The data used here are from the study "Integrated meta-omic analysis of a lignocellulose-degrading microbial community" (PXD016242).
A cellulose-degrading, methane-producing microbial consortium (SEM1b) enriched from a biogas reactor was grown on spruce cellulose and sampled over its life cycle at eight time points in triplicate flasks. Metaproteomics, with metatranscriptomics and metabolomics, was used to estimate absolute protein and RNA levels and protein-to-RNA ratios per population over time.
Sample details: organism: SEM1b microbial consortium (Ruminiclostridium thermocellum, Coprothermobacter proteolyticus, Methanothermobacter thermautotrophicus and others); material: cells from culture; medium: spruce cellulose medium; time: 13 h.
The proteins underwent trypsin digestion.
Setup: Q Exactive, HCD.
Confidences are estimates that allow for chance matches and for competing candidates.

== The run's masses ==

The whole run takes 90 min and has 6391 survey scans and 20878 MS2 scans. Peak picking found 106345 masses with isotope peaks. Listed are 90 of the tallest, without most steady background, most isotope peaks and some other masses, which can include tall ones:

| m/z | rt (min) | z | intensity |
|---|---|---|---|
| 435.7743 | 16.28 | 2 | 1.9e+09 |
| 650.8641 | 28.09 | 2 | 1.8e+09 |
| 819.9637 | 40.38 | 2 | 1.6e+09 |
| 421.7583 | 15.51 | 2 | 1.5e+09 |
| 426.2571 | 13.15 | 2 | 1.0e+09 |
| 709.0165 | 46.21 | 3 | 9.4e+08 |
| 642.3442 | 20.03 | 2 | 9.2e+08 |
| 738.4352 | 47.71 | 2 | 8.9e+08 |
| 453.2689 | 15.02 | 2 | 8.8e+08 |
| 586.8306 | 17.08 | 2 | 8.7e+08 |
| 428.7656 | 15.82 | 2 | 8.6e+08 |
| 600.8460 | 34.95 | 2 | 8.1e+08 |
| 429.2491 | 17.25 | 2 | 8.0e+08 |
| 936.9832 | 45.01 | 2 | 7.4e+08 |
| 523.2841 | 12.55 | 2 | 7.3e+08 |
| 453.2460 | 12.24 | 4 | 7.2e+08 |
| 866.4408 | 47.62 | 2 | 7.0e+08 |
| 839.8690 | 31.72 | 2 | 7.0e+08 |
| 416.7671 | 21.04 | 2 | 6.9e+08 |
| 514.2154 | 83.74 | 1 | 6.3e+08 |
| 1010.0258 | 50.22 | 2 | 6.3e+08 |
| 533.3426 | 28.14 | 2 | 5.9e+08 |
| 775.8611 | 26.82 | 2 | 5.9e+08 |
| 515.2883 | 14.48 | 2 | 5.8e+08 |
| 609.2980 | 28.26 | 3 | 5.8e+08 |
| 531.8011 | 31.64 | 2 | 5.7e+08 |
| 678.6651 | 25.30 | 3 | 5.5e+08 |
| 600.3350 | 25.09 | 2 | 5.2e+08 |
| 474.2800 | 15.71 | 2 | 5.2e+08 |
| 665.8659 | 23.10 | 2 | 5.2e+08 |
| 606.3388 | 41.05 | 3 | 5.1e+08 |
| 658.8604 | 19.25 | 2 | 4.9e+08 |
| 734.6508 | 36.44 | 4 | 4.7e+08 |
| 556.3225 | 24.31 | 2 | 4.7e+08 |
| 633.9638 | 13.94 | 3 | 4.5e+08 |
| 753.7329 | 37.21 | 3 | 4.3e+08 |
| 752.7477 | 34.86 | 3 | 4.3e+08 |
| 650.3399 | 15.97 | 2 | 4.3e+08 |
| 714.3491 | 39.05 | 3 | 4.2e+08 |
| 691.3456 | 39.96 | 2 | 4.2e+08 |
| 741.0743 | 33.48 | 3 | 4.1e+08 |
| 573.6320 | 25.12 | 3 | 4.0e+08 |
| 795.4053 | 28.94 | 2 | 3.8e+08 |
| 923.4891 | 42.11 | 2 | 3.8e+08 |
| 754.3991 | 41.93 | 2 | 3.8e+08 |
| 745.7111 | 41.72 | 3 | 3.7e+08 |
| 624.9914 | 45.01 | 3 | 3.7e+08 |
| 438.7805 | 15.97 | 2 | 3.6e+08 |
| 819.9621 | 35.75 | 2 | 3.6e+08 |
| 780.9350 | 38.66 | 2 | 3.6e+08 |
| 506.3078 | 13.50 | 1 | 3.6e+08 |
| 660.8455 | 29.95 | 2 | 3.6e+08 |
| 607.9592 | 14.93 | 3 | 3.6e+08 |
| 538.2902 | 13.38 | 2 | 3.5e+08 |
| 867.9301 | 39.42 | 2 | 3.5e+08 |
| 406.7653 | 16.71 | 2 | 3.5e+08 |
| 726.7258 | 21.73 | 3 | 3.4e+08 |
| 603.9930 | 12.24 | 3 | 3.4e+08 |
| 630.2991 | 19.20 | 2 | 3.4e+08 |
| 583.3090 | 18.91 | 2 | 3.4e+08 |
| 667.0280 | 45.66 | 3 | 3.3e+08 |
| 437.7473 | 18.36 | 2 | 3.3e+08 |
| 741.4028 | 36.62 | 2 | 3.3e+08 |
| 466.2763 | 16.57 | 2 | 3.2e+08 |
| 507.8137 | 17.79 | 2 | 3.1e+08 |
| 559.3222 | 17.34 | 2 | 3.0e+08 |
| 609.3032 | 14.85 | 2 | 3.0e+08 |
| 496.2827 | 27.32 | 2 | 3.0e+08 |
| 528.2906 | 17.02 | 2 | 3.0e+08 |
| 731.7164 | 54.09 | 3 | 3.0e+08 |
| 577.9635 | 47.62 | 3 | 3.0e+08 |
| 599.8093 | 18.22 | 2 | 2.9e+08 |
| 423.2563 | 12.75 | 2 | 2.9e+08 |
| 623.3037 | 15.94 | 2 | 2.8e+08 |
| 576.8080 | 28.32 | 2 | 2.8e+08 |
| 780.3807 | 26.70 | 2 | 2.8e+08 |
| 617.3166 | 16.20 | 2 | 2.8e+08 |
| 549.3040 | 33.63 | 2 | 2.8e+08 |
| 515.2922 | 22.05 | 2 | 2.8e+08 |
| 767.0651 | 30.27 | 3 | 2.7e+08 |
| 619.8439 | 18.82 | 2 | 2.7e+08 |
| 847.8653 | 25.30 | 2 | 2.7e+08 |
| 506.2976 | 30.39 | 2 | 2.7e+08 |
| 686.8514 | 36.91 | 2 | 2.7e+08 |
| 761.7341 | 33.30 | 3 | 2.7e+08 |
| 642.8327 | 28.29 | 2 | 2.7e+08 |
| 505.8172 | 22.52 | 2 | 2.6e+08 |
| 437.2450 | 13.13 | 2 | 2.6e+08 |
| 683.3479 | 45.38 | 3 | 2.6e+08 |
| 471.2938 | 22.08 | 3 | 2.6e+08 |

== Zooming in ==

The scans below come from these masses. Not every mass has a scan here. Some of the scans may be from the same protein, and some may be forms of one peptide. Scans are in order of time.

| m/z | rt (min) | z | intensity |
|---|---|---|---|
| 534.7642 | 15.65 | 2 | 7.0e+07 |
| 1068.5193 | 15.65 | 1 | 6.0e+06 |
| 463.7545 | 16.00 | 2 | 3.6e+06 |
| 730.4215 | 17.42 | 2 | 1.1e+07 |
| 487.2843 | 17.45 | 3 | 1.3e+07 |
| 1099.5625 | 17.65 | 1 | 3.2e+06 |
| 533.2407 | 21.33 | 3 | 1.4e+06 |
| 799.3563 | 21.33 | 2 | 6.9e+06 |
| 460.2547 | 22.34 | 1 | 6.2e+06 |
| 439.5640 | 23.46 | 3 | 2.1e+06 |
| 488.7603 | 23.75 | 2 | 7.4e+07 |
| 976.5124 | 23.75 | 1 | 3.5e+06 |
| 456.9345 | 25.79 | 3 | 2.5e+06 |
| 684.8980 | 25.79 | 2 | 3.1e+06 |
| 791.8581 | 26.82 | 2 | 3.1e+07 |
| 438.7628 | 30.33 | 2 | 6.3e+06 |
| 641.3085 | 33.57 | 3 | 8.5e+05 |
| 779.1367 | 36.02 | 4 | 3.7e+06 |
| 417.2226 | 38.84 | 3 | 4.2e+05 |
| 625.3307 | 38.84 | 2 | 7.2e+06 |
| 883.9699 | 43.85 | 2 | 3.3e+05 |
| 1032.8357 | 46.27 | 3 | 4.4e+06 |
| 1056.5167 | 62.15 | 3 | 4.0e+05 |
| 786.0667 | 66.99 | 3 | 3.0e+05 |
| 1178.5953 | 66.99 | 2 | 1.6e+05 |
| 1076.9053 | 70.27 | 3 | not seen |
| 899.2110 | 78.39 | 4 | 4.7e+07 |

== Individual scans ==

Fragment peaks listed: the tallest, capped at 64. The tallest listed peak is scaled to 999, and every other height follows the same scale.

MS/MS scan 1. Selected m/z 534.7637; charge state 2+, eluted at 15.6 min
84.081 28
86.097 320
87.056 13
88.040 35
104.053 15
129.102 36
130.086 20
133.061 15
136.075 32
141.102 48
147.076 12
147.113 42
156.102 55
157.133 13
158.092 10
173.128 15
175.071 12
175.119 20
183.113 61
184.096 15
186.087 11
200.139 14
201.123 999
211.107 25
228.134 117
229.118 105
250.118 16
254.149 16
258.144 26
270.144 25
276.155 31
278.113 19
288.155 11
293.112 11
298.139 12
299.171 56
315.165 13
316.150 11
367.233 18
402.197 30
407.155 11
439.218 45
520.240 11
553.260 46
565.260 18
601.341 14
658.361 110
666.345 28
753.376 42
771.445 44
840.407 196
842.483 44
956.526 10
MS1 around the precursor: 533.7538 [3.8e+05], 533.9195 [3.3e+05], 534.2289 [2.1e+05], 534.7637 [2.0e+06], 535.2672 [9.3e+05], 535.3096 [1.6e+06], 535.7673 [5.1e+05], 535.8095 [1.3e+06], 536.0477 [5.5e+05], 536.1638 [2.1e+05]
Matched peaks:
mz,ion
147.113,y1 +K
276.155,y2 +E
439.218,y3 +Y
553.260,y4 +N
666.345,y5 +L
753.376,y6 +S
840.407,y7 +S
229.118,b2 +DI
316.150,b3 +S
129.102,y1-H2O
130.086,y1-NH3
258.144,y2-H2O
211.107,b2-H2O
298.139,b3-H2O
88.040,a1
201.123,a2
288.155,a3
147.076,internal-SS-CO
175.071,internal-SS
200.139,internal-LN-CO
228.134,internal-LN
250.118,internal-NY-CO
278.113,internal-NY
293.112,internal-YE
315.165,internal-SLN
402.197,internal-SSLN
407.155,internal-NYE
520.240,internal-LNYE
84.081,imm(K-NH3)
86.097,imm(L/I)
87.056,imm(N)
136.075,imm(Y)
ID: DISSLNYEK
P(correct): 0.99
Other candidates: nothing close
Protein: Phenylacetate-coenzyme A ligase (Cthe_0615, A3DD21, Acetivibrio thermocellus)

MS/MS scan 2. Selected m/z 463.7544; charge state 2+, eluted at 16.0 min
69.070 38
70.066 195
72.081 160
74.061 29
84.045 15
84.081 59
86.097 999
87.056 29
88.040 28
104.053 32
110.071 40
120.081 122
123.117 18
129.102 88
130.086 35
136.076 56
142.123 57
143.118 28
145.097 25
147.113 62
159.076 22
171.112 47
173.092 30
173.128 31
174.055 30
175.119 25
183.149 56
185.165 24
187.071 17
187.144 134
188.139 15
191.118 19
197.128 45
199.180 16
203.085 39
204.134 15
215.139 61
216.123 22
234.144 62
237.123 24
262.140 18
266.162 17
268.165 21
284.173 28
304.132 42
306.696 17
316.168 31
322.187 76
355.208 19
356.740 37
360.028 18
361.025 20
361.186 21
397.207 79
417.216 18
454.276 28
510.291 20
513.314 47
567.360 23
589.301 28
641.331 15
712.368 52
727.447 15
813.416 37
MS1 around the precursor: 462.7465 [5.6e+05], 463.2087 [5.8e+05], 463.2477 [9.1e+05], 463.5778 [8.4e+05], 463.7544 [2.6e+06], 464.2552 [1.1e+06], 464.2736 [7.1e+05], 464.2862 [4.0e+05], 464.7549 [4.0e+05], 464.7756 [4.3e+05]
Matched peaks:
mz,ion
147.113,y1 +K
234.144,y2 +S
397.207,y3 +Y
510.291,y4 +I
641.331,y5 +M
712.368,y6 +A
813.416,y7 +T
215.139,b2 +IT
417.216,b4 +AM
129.102,y1-H2O
130.086,y1-NH3
197.128,b2-H2O
268.165,b3-H2O
187.144,a2
145.097,internal-TA-CO
173.092,internal-TA
203.085,internal-AM
304.132,internal-TAM
316.168,internal-AMI
74.061,imm(T)
84.081,imm(K-NH3)
86.097,imm(L/I)
104.053,imm(M)
136.076,imm(Y)
ID: ITAMIYSK
P(correct): 0.99
Other candidates: nothing close
Protein: LarA-like N-terminal domain-containing protein (Cst_c25250, L7VRR9, Thermoclostridium stercorarium)

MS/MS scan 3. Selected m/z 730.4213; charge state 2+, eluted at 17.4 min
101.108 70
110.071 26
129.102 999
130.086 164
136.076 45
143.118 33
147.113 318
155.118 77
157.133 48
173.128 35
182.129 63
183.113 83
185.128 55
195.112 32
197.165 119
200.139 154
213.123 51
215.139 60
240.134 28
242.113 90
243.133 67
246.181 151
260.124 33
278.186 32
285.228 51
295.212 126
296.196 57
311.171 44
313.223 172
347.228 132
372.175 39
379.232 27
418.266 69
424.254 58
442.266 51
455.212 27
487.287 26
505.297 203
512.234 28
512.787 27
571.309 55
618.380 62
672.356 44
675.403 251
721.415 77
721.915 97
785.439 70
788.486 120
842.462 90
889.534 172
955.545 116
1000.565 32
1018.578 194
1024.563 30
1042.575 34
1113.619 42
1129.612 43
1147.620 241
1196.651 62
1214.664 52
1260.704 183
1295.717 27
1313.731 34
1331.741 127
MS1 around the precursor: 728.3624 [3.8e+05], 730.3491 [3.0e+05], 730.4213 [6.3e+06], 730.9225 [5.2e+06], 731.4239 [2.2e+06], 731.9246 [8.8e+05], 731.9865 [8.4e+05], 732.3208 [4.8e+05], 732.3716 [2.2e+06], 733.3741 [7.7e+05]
Matched peaks:
mz,ion
147.113,y1 +K
246.181,y2 +V
347.228,y3 +T
418.266,y4 +A
505.297,y5 +S
618.380,y6 +I
675.403,y7 +G
788.486,y8 +L
889.534,y9 +T
1018.578,y10 +E
1147.620,y11 +E
1260.704,y12 +I
1331.741,y13 +A
200.139,b2 +KA
313.223,b3 +I
442.266,b4 +E
571.309,b5 +E
672.356,b6 +T
785.439,b7 +L
842.462,b8 +G
955.545,b9 +I
1042.575,b10 +S
1113.619,b11 +A
1214.664,b12 +T
1313.731,b13 +V
129.102,y1-H2O
130.086,y1-NH3
487.287,y5-H2O
1000.565,y10-H2O
1129.612,y11-H2O
182.129,b2-H2O
183.113,b2-NH3
295.212,b3-H2O
296.196,b3-NH3
424.254,b4-H2O
1024.563,b10-H2O
512.787,b10-H2O 2+
1196.651,b12-H2O
1295.717,b13-H2O
101.108,a1
285.228,a3
721.415,precursor-H2O 2+
721.915,precursor-NH3 2+
157.133,internal-AI-CO
185.128,internal-AI
215.139,internal-TL
242.113,internal-SAT-H2O
243.133,internal-IE
260.124,internal-SAT
372.175,internal-IEE
ID: KAIEETLGISATVK
P(correct): 0.99
Other candidates: nothing close
Protein: Phenylacetate-coenzyme A ligase (Cthe_0615, A3DD21, Acetivibrio thermocellus)

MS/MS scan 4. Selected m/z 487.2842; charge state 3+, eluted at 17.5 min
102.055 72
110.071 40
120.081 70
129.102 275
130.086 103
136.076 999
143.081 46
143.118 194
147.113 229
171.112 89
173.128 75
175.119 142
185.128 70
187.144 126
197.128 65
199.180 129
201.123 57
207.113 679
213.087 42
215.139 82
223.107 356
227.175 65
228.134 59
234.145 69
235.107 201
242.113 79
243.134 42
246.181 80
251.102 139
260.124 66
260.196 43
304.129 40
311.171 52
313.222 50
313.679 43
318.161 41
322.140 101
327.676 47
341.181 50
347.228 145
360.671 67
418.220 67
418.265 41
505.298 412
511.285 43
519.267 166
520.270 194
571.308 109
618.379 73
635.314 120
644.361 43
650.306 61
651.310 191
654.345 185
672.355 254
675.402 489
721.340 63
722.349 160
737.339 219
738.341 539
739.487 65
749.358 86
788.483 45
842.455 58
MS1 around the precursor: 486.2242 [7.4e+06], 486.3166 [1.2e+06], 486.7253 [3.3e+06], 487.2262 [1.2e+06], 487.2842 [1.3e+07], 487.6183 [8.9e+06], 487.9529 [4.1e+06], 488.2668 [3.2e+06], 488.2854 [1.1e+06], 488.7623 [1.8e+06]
The same neutral mass as scan 3, in a different charge state and at about the same time. Recurring here: scan 3's y1, y2, y3, y4, y5, y6, y7 and y8.
Matched peaks:
mz,ion
147.113,y1 +K
246.181,y2 +V
347.228,y3 +T
418.265,y4 +A
505.298,y5 +S
618.379,y6 +I
675.402,y7 +G
788.483,y8 +L
313.222,b3 +KAI
571.308,b5 +EE
672.355,b6 +T
842.455,b8 +LG
129.102,y1-H2O
130.086,y1-NH3
201.123,y4-NH3 2+
654.345,b6-H2O
327.676,b6-H2O 2+
644.361,a6
242.113,internal-SAT-H2O
260.124,internal-SAT
102.055,imm(E)
ID: KAIEETLGISATVK
P(correct): 0.99
Other candidates: nothing close
Protein: Phenylacetate-coenzyme A ligase (Cthe_0615, A3DD21, Acetivibrio thermocellus)

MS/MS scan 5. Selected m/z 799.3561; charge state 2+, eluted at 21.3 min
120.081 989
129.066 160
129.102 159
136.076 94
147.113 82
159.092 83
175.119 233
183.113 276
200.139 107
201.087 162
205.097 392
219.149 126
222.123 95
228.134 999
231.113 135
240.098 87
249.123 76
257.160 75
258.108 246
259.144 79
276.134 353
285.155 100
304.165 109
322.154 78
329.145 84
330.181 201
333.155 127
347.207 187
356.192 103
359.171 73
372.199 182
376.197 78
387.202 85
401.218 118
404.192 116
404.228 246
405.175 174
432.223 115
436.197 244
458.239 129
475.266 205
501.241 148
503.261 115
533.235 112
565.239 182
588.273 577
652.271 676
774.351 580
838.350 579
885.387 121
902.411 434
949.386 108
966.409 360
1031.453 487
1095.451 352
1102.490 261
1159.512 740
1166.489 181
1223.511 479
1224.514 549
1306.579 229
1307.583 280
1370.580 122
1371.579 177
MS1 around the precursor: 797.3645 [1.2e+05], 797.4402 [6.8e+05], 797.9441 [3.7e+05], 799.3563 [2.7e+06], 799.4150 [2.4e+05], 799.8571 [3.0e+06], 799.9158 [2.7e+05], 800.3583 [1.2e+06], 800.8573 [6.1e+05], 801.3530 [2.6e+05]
Matched peaks:
mz,ion
175.119,y1 +R
322.154,y2 +M(ox)
436.197,y3 +N
565.239,y4 +E
652.271,y5 +S
838.350,y6 +W
966.409,y7 +Q
1095.451,y8 +E
1166.489,y9 +A
1223.511,y10 +G
1370.580,y11 +F
129.066,b2 +AG
228.134,b3 +V
432.223,b5 +FG
503.261,b6 +A
372.199,y3-CH4SO
501.241,y4-CH4SO
588.273,y5-CH4SO
774.351,y6-CH4SO
902.411,y7-CH4SO
949.386,y7-NH3
1031.453,y8-CH4SO
1102.490,y9-CH4SO
1159.512,y10-CH4SO
1306.579,y11-CH4SO
200.139,a3
404.228,a5
475.266,a6
240.098,internal-GAE-H2O
258.108,internal-GAE
276.134,internal-FGA
304.165,internal-GVF
329.145,internal-AEQ
405.175,internal-FGAE
120.081,imm(F)
159.092,imm(W)
1224.514,y10 13C
1307.583,y11-CH4SO 13C
1371.579,y11 13C
ID: AGVFGAEQWSENM(ox)R
P(correct): 0.99
Other candidates: nothing close
Protein: Phenylacetate-coenzyme A ligase (Cthe_0615, A3DD21, Acetivibrio thermocellus)

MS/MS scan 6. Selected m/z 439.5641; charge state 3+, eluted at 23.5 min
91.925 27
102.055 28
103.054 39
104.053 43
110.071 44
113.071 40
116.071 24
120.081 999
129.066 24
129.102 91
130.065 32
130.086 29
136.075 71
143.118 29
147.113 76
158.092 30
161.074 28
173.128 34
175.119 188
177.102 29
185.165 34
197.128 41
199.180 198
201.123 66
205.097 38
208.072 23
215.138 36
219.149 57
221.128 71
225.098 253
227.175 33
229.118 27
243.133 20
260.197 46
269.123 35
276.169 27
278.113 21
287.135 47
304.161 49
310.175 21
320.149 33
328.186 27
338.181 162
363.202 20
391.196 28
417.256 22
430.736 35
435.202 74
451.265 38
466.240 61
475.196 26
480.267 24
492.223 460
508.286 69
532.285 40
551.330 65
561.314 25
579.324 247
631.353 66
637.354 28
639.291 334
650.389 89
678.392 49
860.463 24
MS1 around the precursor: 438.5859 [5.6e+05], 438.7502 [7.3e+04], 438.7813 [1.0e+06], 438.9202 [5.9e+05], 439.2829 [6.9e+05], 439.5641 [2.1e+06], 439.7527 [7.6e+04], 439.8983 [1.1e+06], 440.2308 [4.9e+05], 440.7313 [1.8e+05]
Matched peaks:
mz,ion
175.119,y1 +R
304.161,y2 +E
435.202,y3 +M
492.223,y4 +G
639.291,y5 +F
320.149,y5 2+
225.098,b2 +SH
338.181,b3 +I
451.265,b4 +L
508.286,b5 +G
579.324,b6 +A
678.392,b7 +V
158.092,y1-NH3
287.135,y2-NH3
475.196,y4-NH3
561.314,b6-H2O
551.330,a6
129.066,internal-GA
177.102,internal-FG-CO
199.180,internal-IL-CO
205.097,internal-FG
227.175,internal-IL
102.055,imm(E)
104.053,imm(M)
110.071,imm(H)
120.081,imm(F)
ID: SHILGAVFGMER
P(correct): 0.99
Other candidates: nothing close
Protein: LarA-like N-terminal domain-containing protein (Cst_c25250, L7VRR9, Thermoclostridium stercorarium)

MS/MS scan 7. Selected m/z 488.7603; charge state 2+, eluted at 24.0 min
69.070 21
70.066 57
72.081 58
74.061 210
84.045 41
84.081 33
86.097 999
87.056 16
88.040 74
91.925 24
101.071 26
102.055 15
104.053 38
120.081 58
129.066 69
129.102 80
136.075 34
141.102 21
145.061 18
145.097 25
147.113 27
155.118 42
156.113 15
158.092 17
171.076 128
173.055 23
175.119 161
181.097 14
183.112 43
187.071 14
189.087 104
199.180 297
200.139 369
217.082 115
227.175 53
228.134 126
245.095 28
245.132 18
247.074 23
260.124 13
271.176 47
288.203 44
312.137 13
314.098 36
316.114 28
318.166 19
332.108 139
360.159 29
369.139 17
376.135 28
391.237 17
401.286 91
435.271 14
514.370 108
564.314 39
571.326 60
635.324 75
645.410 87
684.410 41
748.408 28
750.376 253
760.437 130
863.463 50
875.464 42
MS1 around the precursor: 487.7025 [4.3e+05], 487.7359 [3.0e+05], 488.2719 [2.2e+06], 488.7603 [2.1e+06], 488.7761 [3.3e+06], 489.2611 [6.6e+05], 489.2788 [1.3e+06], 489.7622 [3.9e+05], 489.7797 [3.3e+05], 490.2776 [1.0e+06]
Matched peaks:
mz,ion
175.119,y1 +R
288.203,y2 +I
401.286,y3 +I
514.370,y4 +L
645.410,y5 +M
760.437,y6 +D
875.464,y7 +D
217.082,b2 +TD
332.108,b3 +D
158.092,y1-NH3
271.176,y2-NH3
314.098,b3-H2O
74.061,a1
189.087,a2
199.180,internal-LI-CO
227.175,internal-LI
245.132,internal-ML
247.074,internal-DM
360.159,internal-DML
86.097,imm(L/I)
88.040,imm(D)
104.053,imm(M)
ID: TDDMLIIR
P(correct): 0.99
Other candidates: nothing close
Protein: Phenylacetate-coenzyme A ligase (Cthe_0615, A3DD21, Acetivibrio thermocellus)

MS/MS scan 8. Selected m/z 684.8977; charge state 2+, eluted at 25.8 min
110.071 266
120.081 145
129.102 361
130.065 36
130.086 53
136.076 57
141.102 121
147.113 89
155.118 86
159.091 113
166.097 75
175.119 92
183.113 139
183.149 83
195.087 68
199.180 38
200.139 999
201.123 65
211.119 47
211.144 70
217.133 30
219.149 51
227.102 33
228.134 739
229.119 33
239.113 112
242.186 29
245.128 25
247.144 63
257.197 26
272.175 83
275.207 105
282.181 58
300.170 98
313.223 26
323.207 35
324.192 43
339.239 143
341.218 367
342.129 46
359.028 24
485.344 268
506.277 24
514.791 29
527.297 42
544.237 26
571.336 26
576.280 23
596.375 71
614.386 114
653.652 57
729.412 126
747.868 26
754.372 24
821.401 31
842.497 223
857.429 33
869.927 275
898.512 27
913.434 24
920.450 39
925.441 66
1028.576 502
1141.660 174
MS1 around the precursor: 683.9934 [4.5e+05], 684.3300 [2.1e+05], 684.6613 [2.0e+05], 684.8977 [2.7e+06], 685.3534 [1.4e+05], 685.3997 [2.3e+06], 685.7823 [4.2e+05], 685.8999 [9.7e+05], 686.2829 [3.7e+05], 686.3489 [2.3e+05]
Matched peaks:
mz,ion
147.113,y1 +K
275.207,y2 +K
485.344,y4 +PI
614.386,y5 +E
729.412,y6 +D
842.497,y7 +L
1028.576,y8 +W
514.791,y8 2+
1141.660,y9 +I
571.336,y9 2+
228.134,b2 +NL
341.218,b3 +I
527.297,b4 +W
129.102,y1-H2O
130.086,y1-NH3
257.197,y2-H2O
596.375,y5-H2O
506.277,y8-NH3 2+
323.207,b3-H2O
324.192,b3-NH3
200.139,a2
313.223,a3
183.149,internal-PI-CO
201.123,internal-LD-CO
211.144,internal-PI
227.102,internal-EP
229.119,internal-LD
242.186,internal-IK
272.175,internal-IW-CO
300.170,internal-IW
339.239,internal-PIK
342.129,internal-DEP
544.237,internal-WLDE
159.091,imm(W)
ID: NLIWLDEPIKK
P(correct): 0.99
Other candidates: nothing close
Protein: LarA-like N-terminal domain-containing protein (Cst_c25250, L7VRR9, Thermoclostridium stercorarium)

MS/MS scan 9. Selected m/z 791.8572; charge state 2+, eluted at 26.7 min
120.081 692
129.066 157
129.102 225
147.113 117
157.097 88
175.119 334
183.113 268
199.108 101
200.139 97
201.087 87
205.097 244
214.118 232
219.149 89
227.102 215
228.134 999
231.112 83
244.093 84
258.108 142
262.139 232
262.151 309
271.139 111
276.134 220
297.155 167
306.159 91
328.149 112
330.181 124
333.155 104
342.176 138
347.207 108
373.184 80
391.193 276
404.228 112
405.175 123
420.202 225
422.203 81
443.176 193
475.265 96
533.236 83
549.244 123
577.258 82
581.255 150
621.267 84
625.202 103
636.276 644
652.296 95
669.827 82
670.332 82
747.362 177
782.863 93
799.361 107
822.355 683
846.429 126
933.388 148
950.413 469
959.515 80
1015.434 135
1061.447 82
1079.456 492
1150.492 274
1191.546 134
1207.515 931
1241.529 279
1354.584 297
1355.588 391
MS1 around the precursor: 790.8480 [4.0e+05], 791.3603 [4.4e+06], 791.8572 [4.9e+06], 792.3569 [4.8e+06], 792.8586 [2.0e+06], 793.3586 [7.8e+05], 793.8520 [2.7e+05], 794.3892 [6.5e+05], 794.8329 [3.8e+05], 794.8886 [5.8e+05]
Matched peaks:
mz,ion
175.119,y1 +R
306.159,y2 +M
420.202,y3 +N
549.244,y4 +E
636.276,y5 +S
822.355,y6 +W
950.413,y7 +Q
1079.456,y8 +E
1150.492,y9 +A
1207.515,y10 +G
1354.584,y11 +F
129.066,b2 +AG
228.134,b3 +V
933.388,y7-NH3
1061.447,y8-H2O
200.139,a3
129.102,internal-GV-CO
157.097,internal-GV
201.087,internal-AE
205.097,internal-FG
244.093,internal-EN
258.108,internal-EQ
276.134,internal-FGA
405.175,internal-FGAE
120.081,imm(F)
1355.588,y11 13C
ID: AGVFGAEQWSENMR as its M+1 isotope
P(correct): 0.99
Other candidates: nothing close
Protein: Phenylacetate-coenzyme A ligase (Cthe_0615, A3DD21, Acetivibrio thermocellus)

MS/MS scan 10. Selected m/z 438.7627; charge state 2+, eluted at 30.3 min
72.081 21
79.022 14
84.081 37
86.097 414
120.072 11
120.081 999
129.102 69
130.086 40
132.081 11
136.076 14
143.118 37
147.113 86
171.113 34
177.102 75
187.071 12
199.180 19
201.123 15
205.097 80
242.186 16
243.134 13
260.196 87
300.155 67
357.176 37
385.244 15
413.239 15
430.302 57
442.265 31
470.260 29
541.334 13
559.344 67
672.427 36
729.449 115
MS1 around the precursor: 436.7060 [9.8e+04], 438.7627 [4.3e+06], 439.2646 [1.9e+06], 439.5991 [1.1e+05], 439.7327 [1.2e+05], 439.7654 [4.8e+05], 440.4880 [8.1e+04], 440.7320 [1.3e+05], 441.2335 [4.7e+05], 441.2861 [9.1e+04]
Matched peaks:
mz,ion
147.113,y1 +K
260.196,y2 +I
559.344,y5 +GLE
672.427,y6 +L
729.449,y7 +G
205.097,b2 +FG
129.102,y1-H2O
130.086,y1-NH3
242.186,y2-H2O
541.334,y5-H2O
177.102,a2
143.118,internal-GL-CO
171.113,internal-GL
243.134,internal-LE
300.155,internal-GLE
413.239,internal-LGLE
84.081,imm(K-NH3)
86.097,imm(L/I)
120.081,imm(F)
ID: FGLGLEIK
P(correct): 0.90
Other candidates: nothing close
Protein: SLH domain-containing protein (Cst_c17270, L7VPK3, Thermoclostridium stercorarium)

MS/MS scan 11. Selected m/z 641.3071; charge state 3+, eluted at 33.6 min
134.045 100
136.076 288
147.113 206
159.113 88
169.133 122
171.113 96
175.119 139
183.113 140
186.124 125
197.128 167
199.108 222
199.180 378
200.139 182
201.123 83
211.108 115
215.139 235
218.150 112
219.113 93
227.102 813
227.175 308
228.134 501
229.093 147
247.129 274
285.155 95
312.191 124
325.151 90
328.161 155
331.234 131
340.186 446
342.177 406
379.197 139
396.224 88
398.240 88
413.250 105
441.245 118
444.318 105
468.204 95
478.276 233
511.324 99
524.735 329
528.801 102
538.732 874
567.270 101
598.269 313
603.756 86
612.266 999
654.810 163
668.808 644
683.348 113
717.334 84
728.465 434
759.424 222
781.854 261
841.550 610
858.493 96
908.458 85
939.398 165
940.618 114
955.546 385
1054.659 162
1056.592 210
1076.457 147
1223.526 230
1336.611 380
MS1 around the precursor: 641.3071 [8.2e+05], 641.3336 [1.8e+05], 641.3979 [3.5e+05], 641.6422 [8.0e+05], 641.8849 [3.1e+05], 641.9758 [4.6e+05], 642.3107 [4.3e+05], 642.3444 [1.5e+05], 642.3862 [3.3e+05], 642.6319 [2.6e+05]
Matched peaks:
mz,ion
134.045,y1 +D
247.129,y2 +I
468.204,b4
567.270,b5 +V
939.398,b8 +QED
1076.457,b9 +H
538.732,b9 2+
1223.526,b10 +F
612.266,b10 2+
1336.611,b11 +I
668.808,b11 2+
717.334,b12 2+ +P
781.854,b13 2+ +E
603.756,b10-NH3 2+
340.186,internal-IPE
478.276,internal-LHVQ
ID: C(cam)GLHVQEDHFIPEIID
P(correct): 0.99
Other candidates: nothing close
Protein: Phenylacetate-coenzyme A ligase (Cthe_0615, A3DD21, Acetivibrio thermocellus)

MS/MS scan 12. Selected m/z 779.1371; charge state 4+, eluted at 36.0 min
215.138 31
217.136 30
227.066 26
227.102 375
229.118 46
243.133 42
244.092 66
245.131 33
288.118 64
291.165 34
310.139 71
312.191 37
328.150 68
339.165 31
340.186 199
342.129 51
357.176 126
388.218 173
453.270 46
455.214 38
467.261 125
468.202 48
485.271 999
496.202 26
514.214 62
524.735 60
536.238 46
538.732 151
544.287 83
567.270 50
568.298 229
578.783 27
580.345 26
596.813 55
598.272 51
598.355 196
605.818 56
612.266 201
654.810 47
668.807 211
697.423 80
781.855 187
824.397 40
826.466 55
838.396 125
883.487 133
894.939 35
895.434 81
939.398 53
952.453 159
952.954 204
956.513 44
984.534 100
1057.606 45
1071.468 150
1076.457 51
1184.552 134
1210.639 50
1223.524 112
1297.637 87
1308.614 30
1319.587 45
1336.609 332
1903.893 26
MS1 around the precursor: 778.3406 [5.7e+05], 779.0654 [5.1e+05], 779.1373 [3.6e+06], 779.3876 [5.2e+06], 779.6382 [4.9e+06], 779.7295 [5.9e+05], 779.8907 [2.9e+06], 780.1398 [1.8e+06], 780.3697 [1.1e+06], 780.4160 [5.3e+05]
Compared with scan 11, this peptide measures about 1191.62 Da heavier. The peaks in common include scan 11's b8, b9, b9 2+, b10, b10 2+, b11, b11 2+ and b13 2+.
Matched peaks:
mz,ion
291.165,y3 +GSK
388.218,y4 +P
485.271,y5 +P
598.355,y6 +L
697.423,y7 +V
826.466,y8 +E
883.487,y9 +G
984.534,y10 +T
1210.639,y12 +PE
605.818,y12 2+
468.202,b4
567.270,b5 +V
939.398,b8 +QED
1076.457,b9 +H
538.732,b9 2+
1223.524,b10 +F
612.266,b10 2+
1336.609,b11 +I
668.807,b11 2+
781.855,b13 2+ +PE
838.396,b14 2+ +I
894.939,b15 2+ +I
1903.893,b16 +D
952.453,b16 2+
467.261,y5-H2O
580.345,y6-H2O
596.813,y12-H2O 2+
339.165,b6-H2O 2+
1319.587,b11-NH3
1308.614,a11
215.138,internal-EI-CO
227.102,internal-PE
229.118,internal-ID
243.133,internal-EI
288.118,internal-ETG
310.139,internal-PET-H2O
328.150,internal-PET
340.186,internal-IPE
342.129,internal-DPE
357.176,internal-VQE
453.270,internal-IPEI
455.214,internal-IDPE
514.214,internal-PETGE
568.298,internal-PEIID
952.954,b16 2+ 13C
ID: C(cam)GLHVQEDHFIPEIIDPETGEVLPPGSK
P(correct): 0.99
Other candidates: nothing close
Protein: Phenylacetate-coenzyme A ligase (Cthe_0615, A3DD21, Acetivibrio thermocellus)

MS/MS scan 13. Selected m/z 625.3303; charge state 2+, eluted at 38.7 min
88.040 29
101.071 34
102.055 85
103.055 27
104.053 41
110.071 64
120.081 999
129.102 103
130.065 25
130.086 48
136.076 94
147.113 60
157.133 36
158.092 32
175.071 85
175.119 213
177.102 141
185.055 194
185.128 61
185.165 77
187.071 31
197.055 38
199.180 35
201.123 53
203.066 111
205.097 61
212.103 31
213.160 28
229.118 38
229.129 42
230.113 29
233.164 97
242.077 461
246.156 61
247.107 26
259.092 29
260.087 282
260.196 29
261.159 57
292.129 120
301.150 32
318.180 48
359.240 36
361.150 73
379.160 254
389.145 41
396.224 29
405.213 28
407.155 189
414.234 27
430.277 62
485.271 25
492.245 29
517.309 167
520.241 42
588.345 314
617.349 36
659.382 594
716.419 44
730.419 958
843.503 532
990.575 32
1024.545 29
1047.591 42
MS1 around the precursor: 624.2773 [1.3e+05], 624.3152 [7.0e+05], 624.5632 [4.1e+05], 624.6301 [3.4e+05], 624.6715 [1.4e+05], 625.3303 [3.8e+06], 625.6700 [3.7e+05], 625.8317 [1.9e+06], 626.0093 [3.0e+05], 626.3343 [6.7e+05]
Matched peaks:
mz,ion
175.119,y1 +R
246.156,y2 +A
359.240,y3 +L
430.277,y4 +A
517.309,y5 +S
588.345,y6 +A
659.382,y7 +A
730.419,y8 +A
843.503,y9 +L
990.575,y10 +F
1047.591,y11 +G
203.066,b2 +DS
260.087,b3 +G
407.155,b4 +F
520.241,b5 +L
158.092,y1-NH3
229.129,y2-NH3
185.055,b2-H2O
242.077,b3-H2O
389.145,b4-H2O
88.040,a1
175.071,a2
379.160,a4
492.245,a5
157.133,internal-LA-CO
177.102,internal-GF-CO
185.128,internal-LA
205.097,internal-GF
212.103,internal-AAS-H2O
230.113,internal-AAS
233.164,internal-FL-CO
261.159,internal-FL
292.129,internal-SGF
301.150,internal-AAAS
318.180,internal-GFL
405.213,internal-SGFL
120.081,imm(F)
ID: DSGFLAAASALAR
P(correct): 0.99
Other candidates: nothing close
Protein: Pyrophosphate--fructose 6-phosphate 1-phosphotransferase (pfp, F4LRZ2, Tepidanaerobacter acetatoxydans)

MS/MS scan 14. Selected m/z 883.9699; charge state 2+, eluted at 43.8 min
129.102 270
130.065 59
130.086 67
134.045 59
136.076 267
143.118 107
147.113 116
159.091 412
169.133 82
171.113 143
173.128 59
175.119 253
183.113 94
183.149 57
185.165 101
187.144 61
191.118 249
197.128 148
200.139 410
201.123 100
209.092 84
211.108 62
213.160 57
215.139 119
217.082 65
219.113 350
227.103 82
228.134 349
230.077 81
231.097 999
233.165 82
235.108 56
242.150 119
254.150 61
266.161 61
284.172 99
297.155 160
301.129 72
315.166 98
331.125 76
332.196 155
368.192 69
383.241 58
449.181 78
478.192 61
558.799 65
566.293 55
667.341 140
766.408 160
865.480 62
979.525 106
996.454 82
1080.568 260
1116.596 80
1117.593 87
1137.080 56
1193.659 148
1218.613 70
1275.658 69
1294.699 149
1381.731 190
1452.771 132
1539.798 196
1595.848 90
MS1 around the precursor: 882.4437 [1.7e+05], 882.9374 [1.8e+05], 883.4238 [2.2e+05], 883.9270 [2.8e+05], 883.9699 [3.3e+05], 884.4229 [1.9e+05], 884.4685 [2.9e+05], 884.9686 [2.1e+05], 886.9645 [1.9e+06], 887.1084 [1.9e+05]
Matched peaks:
mz,ion
175.119,y1 +R
566.293,y4 +YLD
667.341,y5 +T
766.408,y6 +V
865.480,y7 +V
979.525,y8 +N
1080.568,y9 +T
1193.659,y10 +L
1294.699,y11 +T
1381.731,y12 +S
1452.771,y13 +A
1539.798,y14 +S
228.134,b2 +NL
315.166,b3 +S
211.108,b2-NH3
297.155,b3-H2O
368.192,b4-H2O
200.139,a2
136.076,imm(Y)
ID: NLSASTLTNVVTYLDR
P(correct): 0.99
Other candidates: nothing close
Protein: Putative amidase domain-containing protein (COPRO5265_1099, B5Y9G3, Coprothermobacter proteolyticus)

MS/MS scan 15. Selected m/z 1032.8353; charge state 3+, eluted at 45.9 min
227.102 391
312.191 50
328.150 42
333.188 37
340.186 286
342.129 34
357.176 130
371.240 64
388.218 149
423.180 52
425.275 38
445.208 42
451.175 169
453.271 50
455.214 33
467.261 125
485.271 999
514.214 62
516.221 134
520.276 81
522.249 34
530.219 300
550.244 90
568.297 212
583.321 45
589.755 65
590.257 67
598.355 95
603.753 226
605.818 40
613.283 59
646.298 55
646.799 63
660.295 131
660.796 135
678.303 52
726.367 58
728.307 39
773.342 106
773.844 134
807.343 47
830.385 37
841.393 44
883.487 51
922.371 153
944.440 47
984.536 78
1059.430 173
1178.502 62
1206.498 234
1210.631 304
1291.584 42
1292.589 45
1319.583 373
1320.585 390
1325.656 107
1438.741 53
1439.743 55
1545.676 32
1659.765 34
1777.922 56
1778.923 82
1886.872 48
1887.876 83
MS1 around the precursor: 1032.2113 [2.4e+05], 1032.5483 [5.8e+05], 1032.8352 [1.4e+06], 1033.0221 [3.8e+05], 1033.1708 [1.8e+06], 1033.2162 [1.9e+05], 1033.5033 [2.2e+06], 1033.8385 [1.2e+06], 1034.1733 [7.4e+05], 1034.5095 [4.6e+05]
Compared with scan 12, this peptide measures about 17.04 Da lighter. Shared peaks include that scan's y4, y5, y6, y9, y10, y12 and y12 2+. Shifted by that mass, divided by the ion's charge: that scan's b4 to 451.175, b5 to 550.244, b8 to 922.371, b9 to 1059.430, b9 2+ to 530.219.
Matched peaks:
mz,ion
388.218,y4
485.271,y5 +P
598.355,y6 +L
883.487,y9 +GEV
984.536,y10 +T
1210.631,y12 +PE
605.818,y12 2+
1325.656,y13 +D
1438.741,y14 +I
1777.922,y17 +PEI
451.175,b4
550.244,b5 +V
678.303,b6 +Q
807.343,b7 +E
922.371,b8 +D
1059.430,b9 +H
530.219,b9 2+
1206.498,b10 +F
603.753,b10 2+
1319.583,b11 +I
660.295,b11 2+
1545.676,b13 +PE
773.342,b13 2+
1886.872,b16 +IID
467.261,y5-H2O
1439.743,y26-H2O 2+
423.180,a4
522.249,a5
1178.502,a10
1291.584,a11
227.102,internal-PE
328.150,internal-PET
340.186,internal-IPE
342.129,internal-DPE
357.176,internal-VQE
453.271,internal-IPEI
455.214,internal-IDPE
514.214,internal-PETGE
568.297,internal-PEIID
613.283,internal-PETGEV
660.796,b11 2+ 13C
773.844,b13 2+ 13C
1292.589,a11 13C
1320.585,b11 13C
1778.923,y17 13C
1887.876,b16 13C
ID: C(pyrocam)GLHVQEDHFIPEIIDPETGEVLPPGSK
P(correct): 0.70
Other candidates: other (confidence 0.30)
Protein: Phenylacetate-coenzyme A ligase (Cthe_0615, A3DD21, Acetivibrio thermocellus), if the peptide is right

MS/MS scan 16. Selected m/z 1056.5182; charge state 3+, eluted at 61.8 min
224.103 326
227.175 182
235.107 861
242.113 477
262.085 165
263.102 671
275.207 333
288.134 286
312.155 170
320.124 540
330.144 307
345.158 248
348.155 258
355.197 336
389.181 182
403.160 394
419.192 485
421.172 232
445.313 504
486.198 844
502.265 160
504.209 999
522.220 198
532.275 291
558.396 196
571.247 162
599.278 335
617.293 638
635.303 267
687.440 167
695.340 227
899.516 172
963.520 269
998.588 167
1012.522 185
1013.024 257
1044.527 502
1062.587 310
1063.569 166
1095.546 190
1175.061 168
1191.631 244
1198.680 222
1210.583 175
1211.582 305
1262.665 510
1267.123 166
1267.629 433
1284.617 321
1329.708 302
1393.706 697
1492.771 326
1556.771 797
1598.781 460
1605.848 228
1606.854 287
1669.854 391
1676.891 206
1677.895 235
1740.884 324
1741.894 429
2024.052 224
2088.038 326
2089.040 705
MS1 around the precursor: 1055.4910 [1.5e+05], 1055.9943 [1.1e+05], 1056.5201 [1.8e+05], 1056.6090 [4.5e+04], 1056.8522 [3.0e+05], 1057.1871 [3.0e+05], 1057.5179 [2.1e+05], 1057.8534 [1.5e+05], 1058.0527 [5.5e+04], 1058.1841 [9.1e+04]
Matched peaks:
mz,ion
275.207,y2 +KK
445.313,y4 +GI
558.396,y5 +L
687.440,y6 +E
963.520,y8 +M(ox)E
1062.587,y9 +V
1191.631,y10 +E
1262.665,y11 +A
1393.706,y12 +M
1556.771,y13 +Y
1669.854,y14 +L
1740.884,y15 +A
2088.038,y18 +PSY
1044.527,y18 2+
1175.061,y20 2+ +C(cam)T
1210.583,y21 2+ +A
1267.123,y22 2+ +L
263.102,b2 +DF
320.124,b3 +G
421.172,b4 +T
522.220,b5 +T
635.303,b6 +I
899.516,y8-CH4SO
998.588,y9-CH4SO
1329.708,y12-CH4SO
1492.771,y13-CH4SO
1605.848,y14-CH4SO
1676.891,y15-CH4SO
2024.052,y18-CH4SO
1012.522,y18-CH4SO 2+
403.160,b4-H2O
504.209,b5-H2O
617.293,b6-H2O
235.107,a2
227.175,internal-IL
262.085,internal-C(cam)T
330.144,internal-PSY-H2O
345.158,internal-LAC(cam)
348.155,internal-PSY
419.192,internal-PSYA
532.275,internal-PSYAL
695.340,internal-PSYALY
1013.024,y18-CH4SO 2+ 13C
1267.629,y22 2+ 13C
1606.854,y14-CH4SO 13C
1677.895,y15-CH4SO 13C
1741.894,y15 13C
2089.040,y18 13C
ID: DFGTTILAC(cam)TPSYALYMAEVM(ox)EELGIKK
P(correct): 0.99
Other candidates: nothing close
Protein: Phenylacetate-coenzyme A ligase (Cthe_0615, A3DD21, Acetivibrio thermocellus)

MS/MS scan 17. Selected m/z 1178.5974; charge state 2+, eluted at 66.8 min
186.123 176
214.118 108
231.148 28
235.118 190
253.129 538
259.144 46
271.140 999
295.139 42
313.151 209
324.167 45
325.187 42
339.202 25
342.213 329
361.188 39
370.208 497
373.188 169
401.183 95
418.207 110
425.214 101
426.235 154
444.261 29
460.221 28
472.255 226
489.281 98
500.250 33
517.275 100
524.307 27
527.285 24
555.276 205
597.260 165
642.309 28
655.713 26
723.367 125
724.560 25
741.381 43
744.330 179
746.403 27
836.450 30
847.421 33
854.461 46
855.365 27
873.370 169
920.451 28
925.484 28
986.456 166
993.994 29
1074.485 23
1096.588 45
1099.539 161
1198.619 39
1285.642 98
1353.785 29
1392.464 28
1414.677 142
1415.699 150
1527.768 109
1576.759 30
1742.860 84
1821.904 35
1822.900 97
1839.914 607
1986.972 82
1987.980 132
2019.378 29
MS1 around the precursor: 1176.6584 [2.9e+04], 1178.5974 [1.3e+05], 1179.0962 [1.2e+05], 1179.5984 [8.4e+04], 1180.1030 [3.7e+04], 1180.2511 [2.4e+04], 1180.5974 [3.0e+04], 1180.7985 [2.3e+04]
Matched peaks:
mz,ion
253.129,y2 +PH
324.167,y3 +A
425.214,y4 +T
597.260,y6 +GD
744.330,y7 +F
873.370,y8 +E
986.456,y9 +L
1099.539,y10 +L
1198.619,y11 +V
1285.642,y12 +S
1414.677,y13 +E
1527.768,y14 +I
1742.860,y16 +SQ
1839.914,y17 +P
920.451,y17 2+
1986.972,y18 +F
993.994,y18 2+
271.140,b3 +GVN
370.208,b4 +V
517.275,b5 +F
235.118,y2-H2O
855.365,y8-H2O
1821.904,y17-H2O
1822.900,y17-NH3
500.250,b5-NH3
925.484,b9-NH3
342.213,a4
489.281,a5
186.123,internal-VN-CO
214.118,internal-VN
295.139,internal-PSQ-H2O
313.151,internal-PSQ
361.188,internal-NVF
426.235,internal-PSQI
460.221,internal-FPSQ
555.276,internal-PSQIE
642.309,internal-PSQIES
1987.980,y18 13C
ID: GVNVFPSQIESVLLEFGDTAPH
P(correct): 0.99
Other candidates: nothing close
Protein: Phenylacetate-coenzyme A ligase (Cthe_0615, A3DD21, Acetivibrio thermocellus)

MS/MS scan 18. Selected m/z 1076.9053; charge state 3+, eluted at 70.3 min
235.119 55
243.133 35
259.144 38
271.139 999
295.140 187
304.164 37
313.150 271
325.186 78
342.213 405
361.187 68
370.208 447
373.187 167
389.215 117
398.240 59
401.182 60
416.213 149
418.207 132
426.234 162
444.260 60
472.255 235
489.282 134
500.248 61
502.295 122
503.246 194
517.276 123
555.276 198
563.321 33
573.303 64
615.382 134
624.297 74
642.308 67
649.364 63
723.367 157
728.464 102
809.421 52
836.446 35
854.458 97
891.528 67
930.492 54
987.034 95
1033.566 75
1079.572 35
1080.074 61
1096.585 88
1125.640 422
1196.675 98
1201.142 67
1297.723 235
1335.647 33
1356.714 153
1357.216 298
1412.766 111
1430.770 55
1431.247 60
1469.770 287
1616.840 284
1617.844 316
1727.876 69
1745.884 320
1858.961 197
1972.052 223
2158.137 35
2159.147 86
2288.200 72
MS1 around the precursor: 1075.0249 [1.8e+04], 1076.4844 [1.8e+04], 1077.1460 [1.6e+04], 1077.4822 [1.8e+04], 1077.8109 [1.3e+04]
Against scan 17, this peptide measures about 872.51 Da heavier. Shared peaks include that scan's b3, b4 and b5. Shifted by that mass: scan 17's y2 to 1125.640 (y9 here), y3 to 1196.675 (y10 here), y4 to 1297.723 (y11 here), y6 to 1469.770 (y13 here), y7 to 1616.840 (y14 here).
Matched peaks:
mz,ion
389.215,y3 +VDR
502.295,y4 +I
615.382,y5 +L
728.464,y6 +L
891.528,y7 +Y
1125.640,y9 +PH
563.321,y9 2+
1196.675,y10 +A
1297.723,y11 +T
649.364,y11 2+
1469.770,y13 +GD
1616.840,y14 +F
1745.884,y15 +E
1858.961,y16 +L
1972.052,y17 +L
2158.137,y19 +SV
1079.572,y19 2+
1356.714,y24 2+
271.139,b3 +GVN
370.208,b4 +V
517.276,b5 +F
1727.876,y15-H2O
500.248,b5-NH3
342.213,a4
489.282,a5
235.119,internal-PH
243.133,internal-IE
295.140,internal-PSQ-H2O
313.150,internal-PSQ
361.187,internal-NVF
426.234,internal-PSQI
555.276,internal-PSQIE
642.308,internal-PSQIES
1080.074,y19 2+ 13C
1357.216,y24 2+ 13C
1617.844,y14 13C
2159.147,y19 13C
ID: GVNVFPSQIESVLLEFGDTAPHYLLIVDR
P(correct): 0.99
Other candidates: nothing close
Protein: Phenylacetate-coenzyme A ligase (Cthe_0615, A3DD21, Acetivibrio thermocellus)

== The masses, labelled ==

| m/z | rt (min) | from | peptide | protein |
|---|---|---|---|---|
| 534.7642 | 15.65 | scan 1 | DISSLNYEK | Phenylacetate-coenzyme A ligase (A3DD21) |
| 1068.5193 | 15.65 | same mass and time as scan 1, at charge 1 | DISSLNYEK | Phenylacetate-coenzyme A ligase (A3DD21) |
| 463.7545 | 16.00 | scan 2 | ITAMIYSK | LarA-like N-terminal domain-containing protein (L7VRR9) |
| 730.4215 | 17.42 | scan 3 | KAIEETLGISATVK | Phenylacetate-coenzyme A ligase (A3DD21) |
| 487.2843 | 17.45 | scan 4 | KAIEETLGISATVK | Phenylacetate-coenzyme A ligase (A3DD21) |
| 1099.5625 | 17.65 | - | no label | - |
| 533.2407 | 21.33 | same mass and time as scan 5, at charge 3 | AGVFGAEQWSENM(ox)R | Phenylacetate-coenzyme A ligase (A3DD21) |
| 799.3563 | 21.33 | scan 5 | AGVFGAEQWSENM(ox)R | Phenylacetate-coenzyme A ligase (A3DD21) |
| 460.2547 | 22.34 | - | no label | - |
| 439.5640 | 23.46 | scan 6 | SHILGAVFGMER | LarA-like N-terminal domain-containing protein (L7VRR9) |
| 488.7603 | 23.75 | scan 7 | TDDMLIIR | Phenylacetate-coenzyme A ligase (A3DD21) |
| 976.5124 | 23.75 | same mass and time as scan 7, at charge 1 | TDDMLIIR | Phenylacetate-coenzyme A ligase (A3DD21) |
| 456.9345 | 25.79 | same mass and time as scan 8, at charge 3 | NLIWLDEPIKK | LarA-like N-terminal domain-containing protein (L7VRR9) |
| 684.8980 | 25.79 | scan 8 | NLIWLDEPIKK | LarA-like N-terminal domain-containing protein (L7VRR9) |
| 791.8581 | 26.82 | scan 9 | AGVFGAEQWSENMR as its M+1 isotope | Phenylacetate-coenzyme A ligase (A3DD21) |
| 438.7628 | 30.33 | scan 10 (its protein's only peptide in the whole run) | FGLGLEIK | SLH domain-containing protein (L7VPK3) (rests on one peptide) |
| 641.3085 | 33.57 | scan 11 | C(cam)GLHVQEDHFIPEIID | Phenylacetate-coenzyme A ligase (A3DD21) |
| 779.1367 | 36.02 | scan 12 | C(cam)GLHVQEDHFIPEIIDPETGEVLPPGSK | Phenylacetate-coenzyme A ligase (A3DD21) |
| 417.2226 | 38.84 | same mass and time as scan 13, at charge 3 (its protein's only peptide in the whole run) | DSGFLAAASALAR | pfp (rests on one peptide) |
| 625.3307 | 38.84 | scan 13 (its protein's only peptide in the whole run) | DSGFLAAASALAR | pfp (rests on one peptide) |
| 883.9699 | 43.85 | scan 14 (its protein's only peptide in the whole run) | NLSASTLTNVVTYLDR | Putative amidase domain-containing protein (B5Y9G3) (rests on one peptide) |
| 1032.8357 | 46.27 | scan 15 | C(pyrocam)GLHVQEDHFIPEIIDPETGEVLPPGSK (uncertain) | Phenylacetate-coenzyme A ligase (A3DD21), if the peptide is right |
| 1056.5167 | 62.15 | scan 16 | DFGTTILAC(cam)TPSYALYMAEVM(ox)EELGIKK | Phenylacetate-coenzyme A ligase (A3DD21) |
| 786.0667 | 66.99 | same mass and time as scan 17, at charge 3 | GVNVFPSQIESVLLEFGDTAPH | Phenylacetate-coenzyme A ligase (A3DD21) |
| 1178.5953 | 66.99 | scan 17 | GVNVFPSQIESVLLEFGDTAPH | Phenylacetate-coenzyme A ligase (A3DD21) |
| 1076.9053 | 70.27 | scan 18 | GVNVFPSQIESVLLEFGDTAPHYLLIVDR | Phenylacetate-coenzyme A ligase (A3DD21) |
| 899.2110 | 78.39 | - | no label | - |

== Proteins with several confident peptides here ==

- Scans 1, 3, 4, 5, 7, 9, 11, 12, 16, 17 and 18: 9 peptides of Phenylacetate-coenzyme A ligase (Cthe_0615, A3DD21, Acetivibrio thermocellus). These scans cover residues 173-200, 207-220, 253-280, 302-310, 327-363 and 397-410 of its 433 residues. Scan 15 may belong here too.
- Scans 2, 6 and 8: 3 peptides of LarA-like N-terminal domain-containing protein (Cst_c25250, L7VRR9, Thermoclostridium stercorarium). These scans cover residues 73-80, 199-210 and 275-285 of its 442 residues.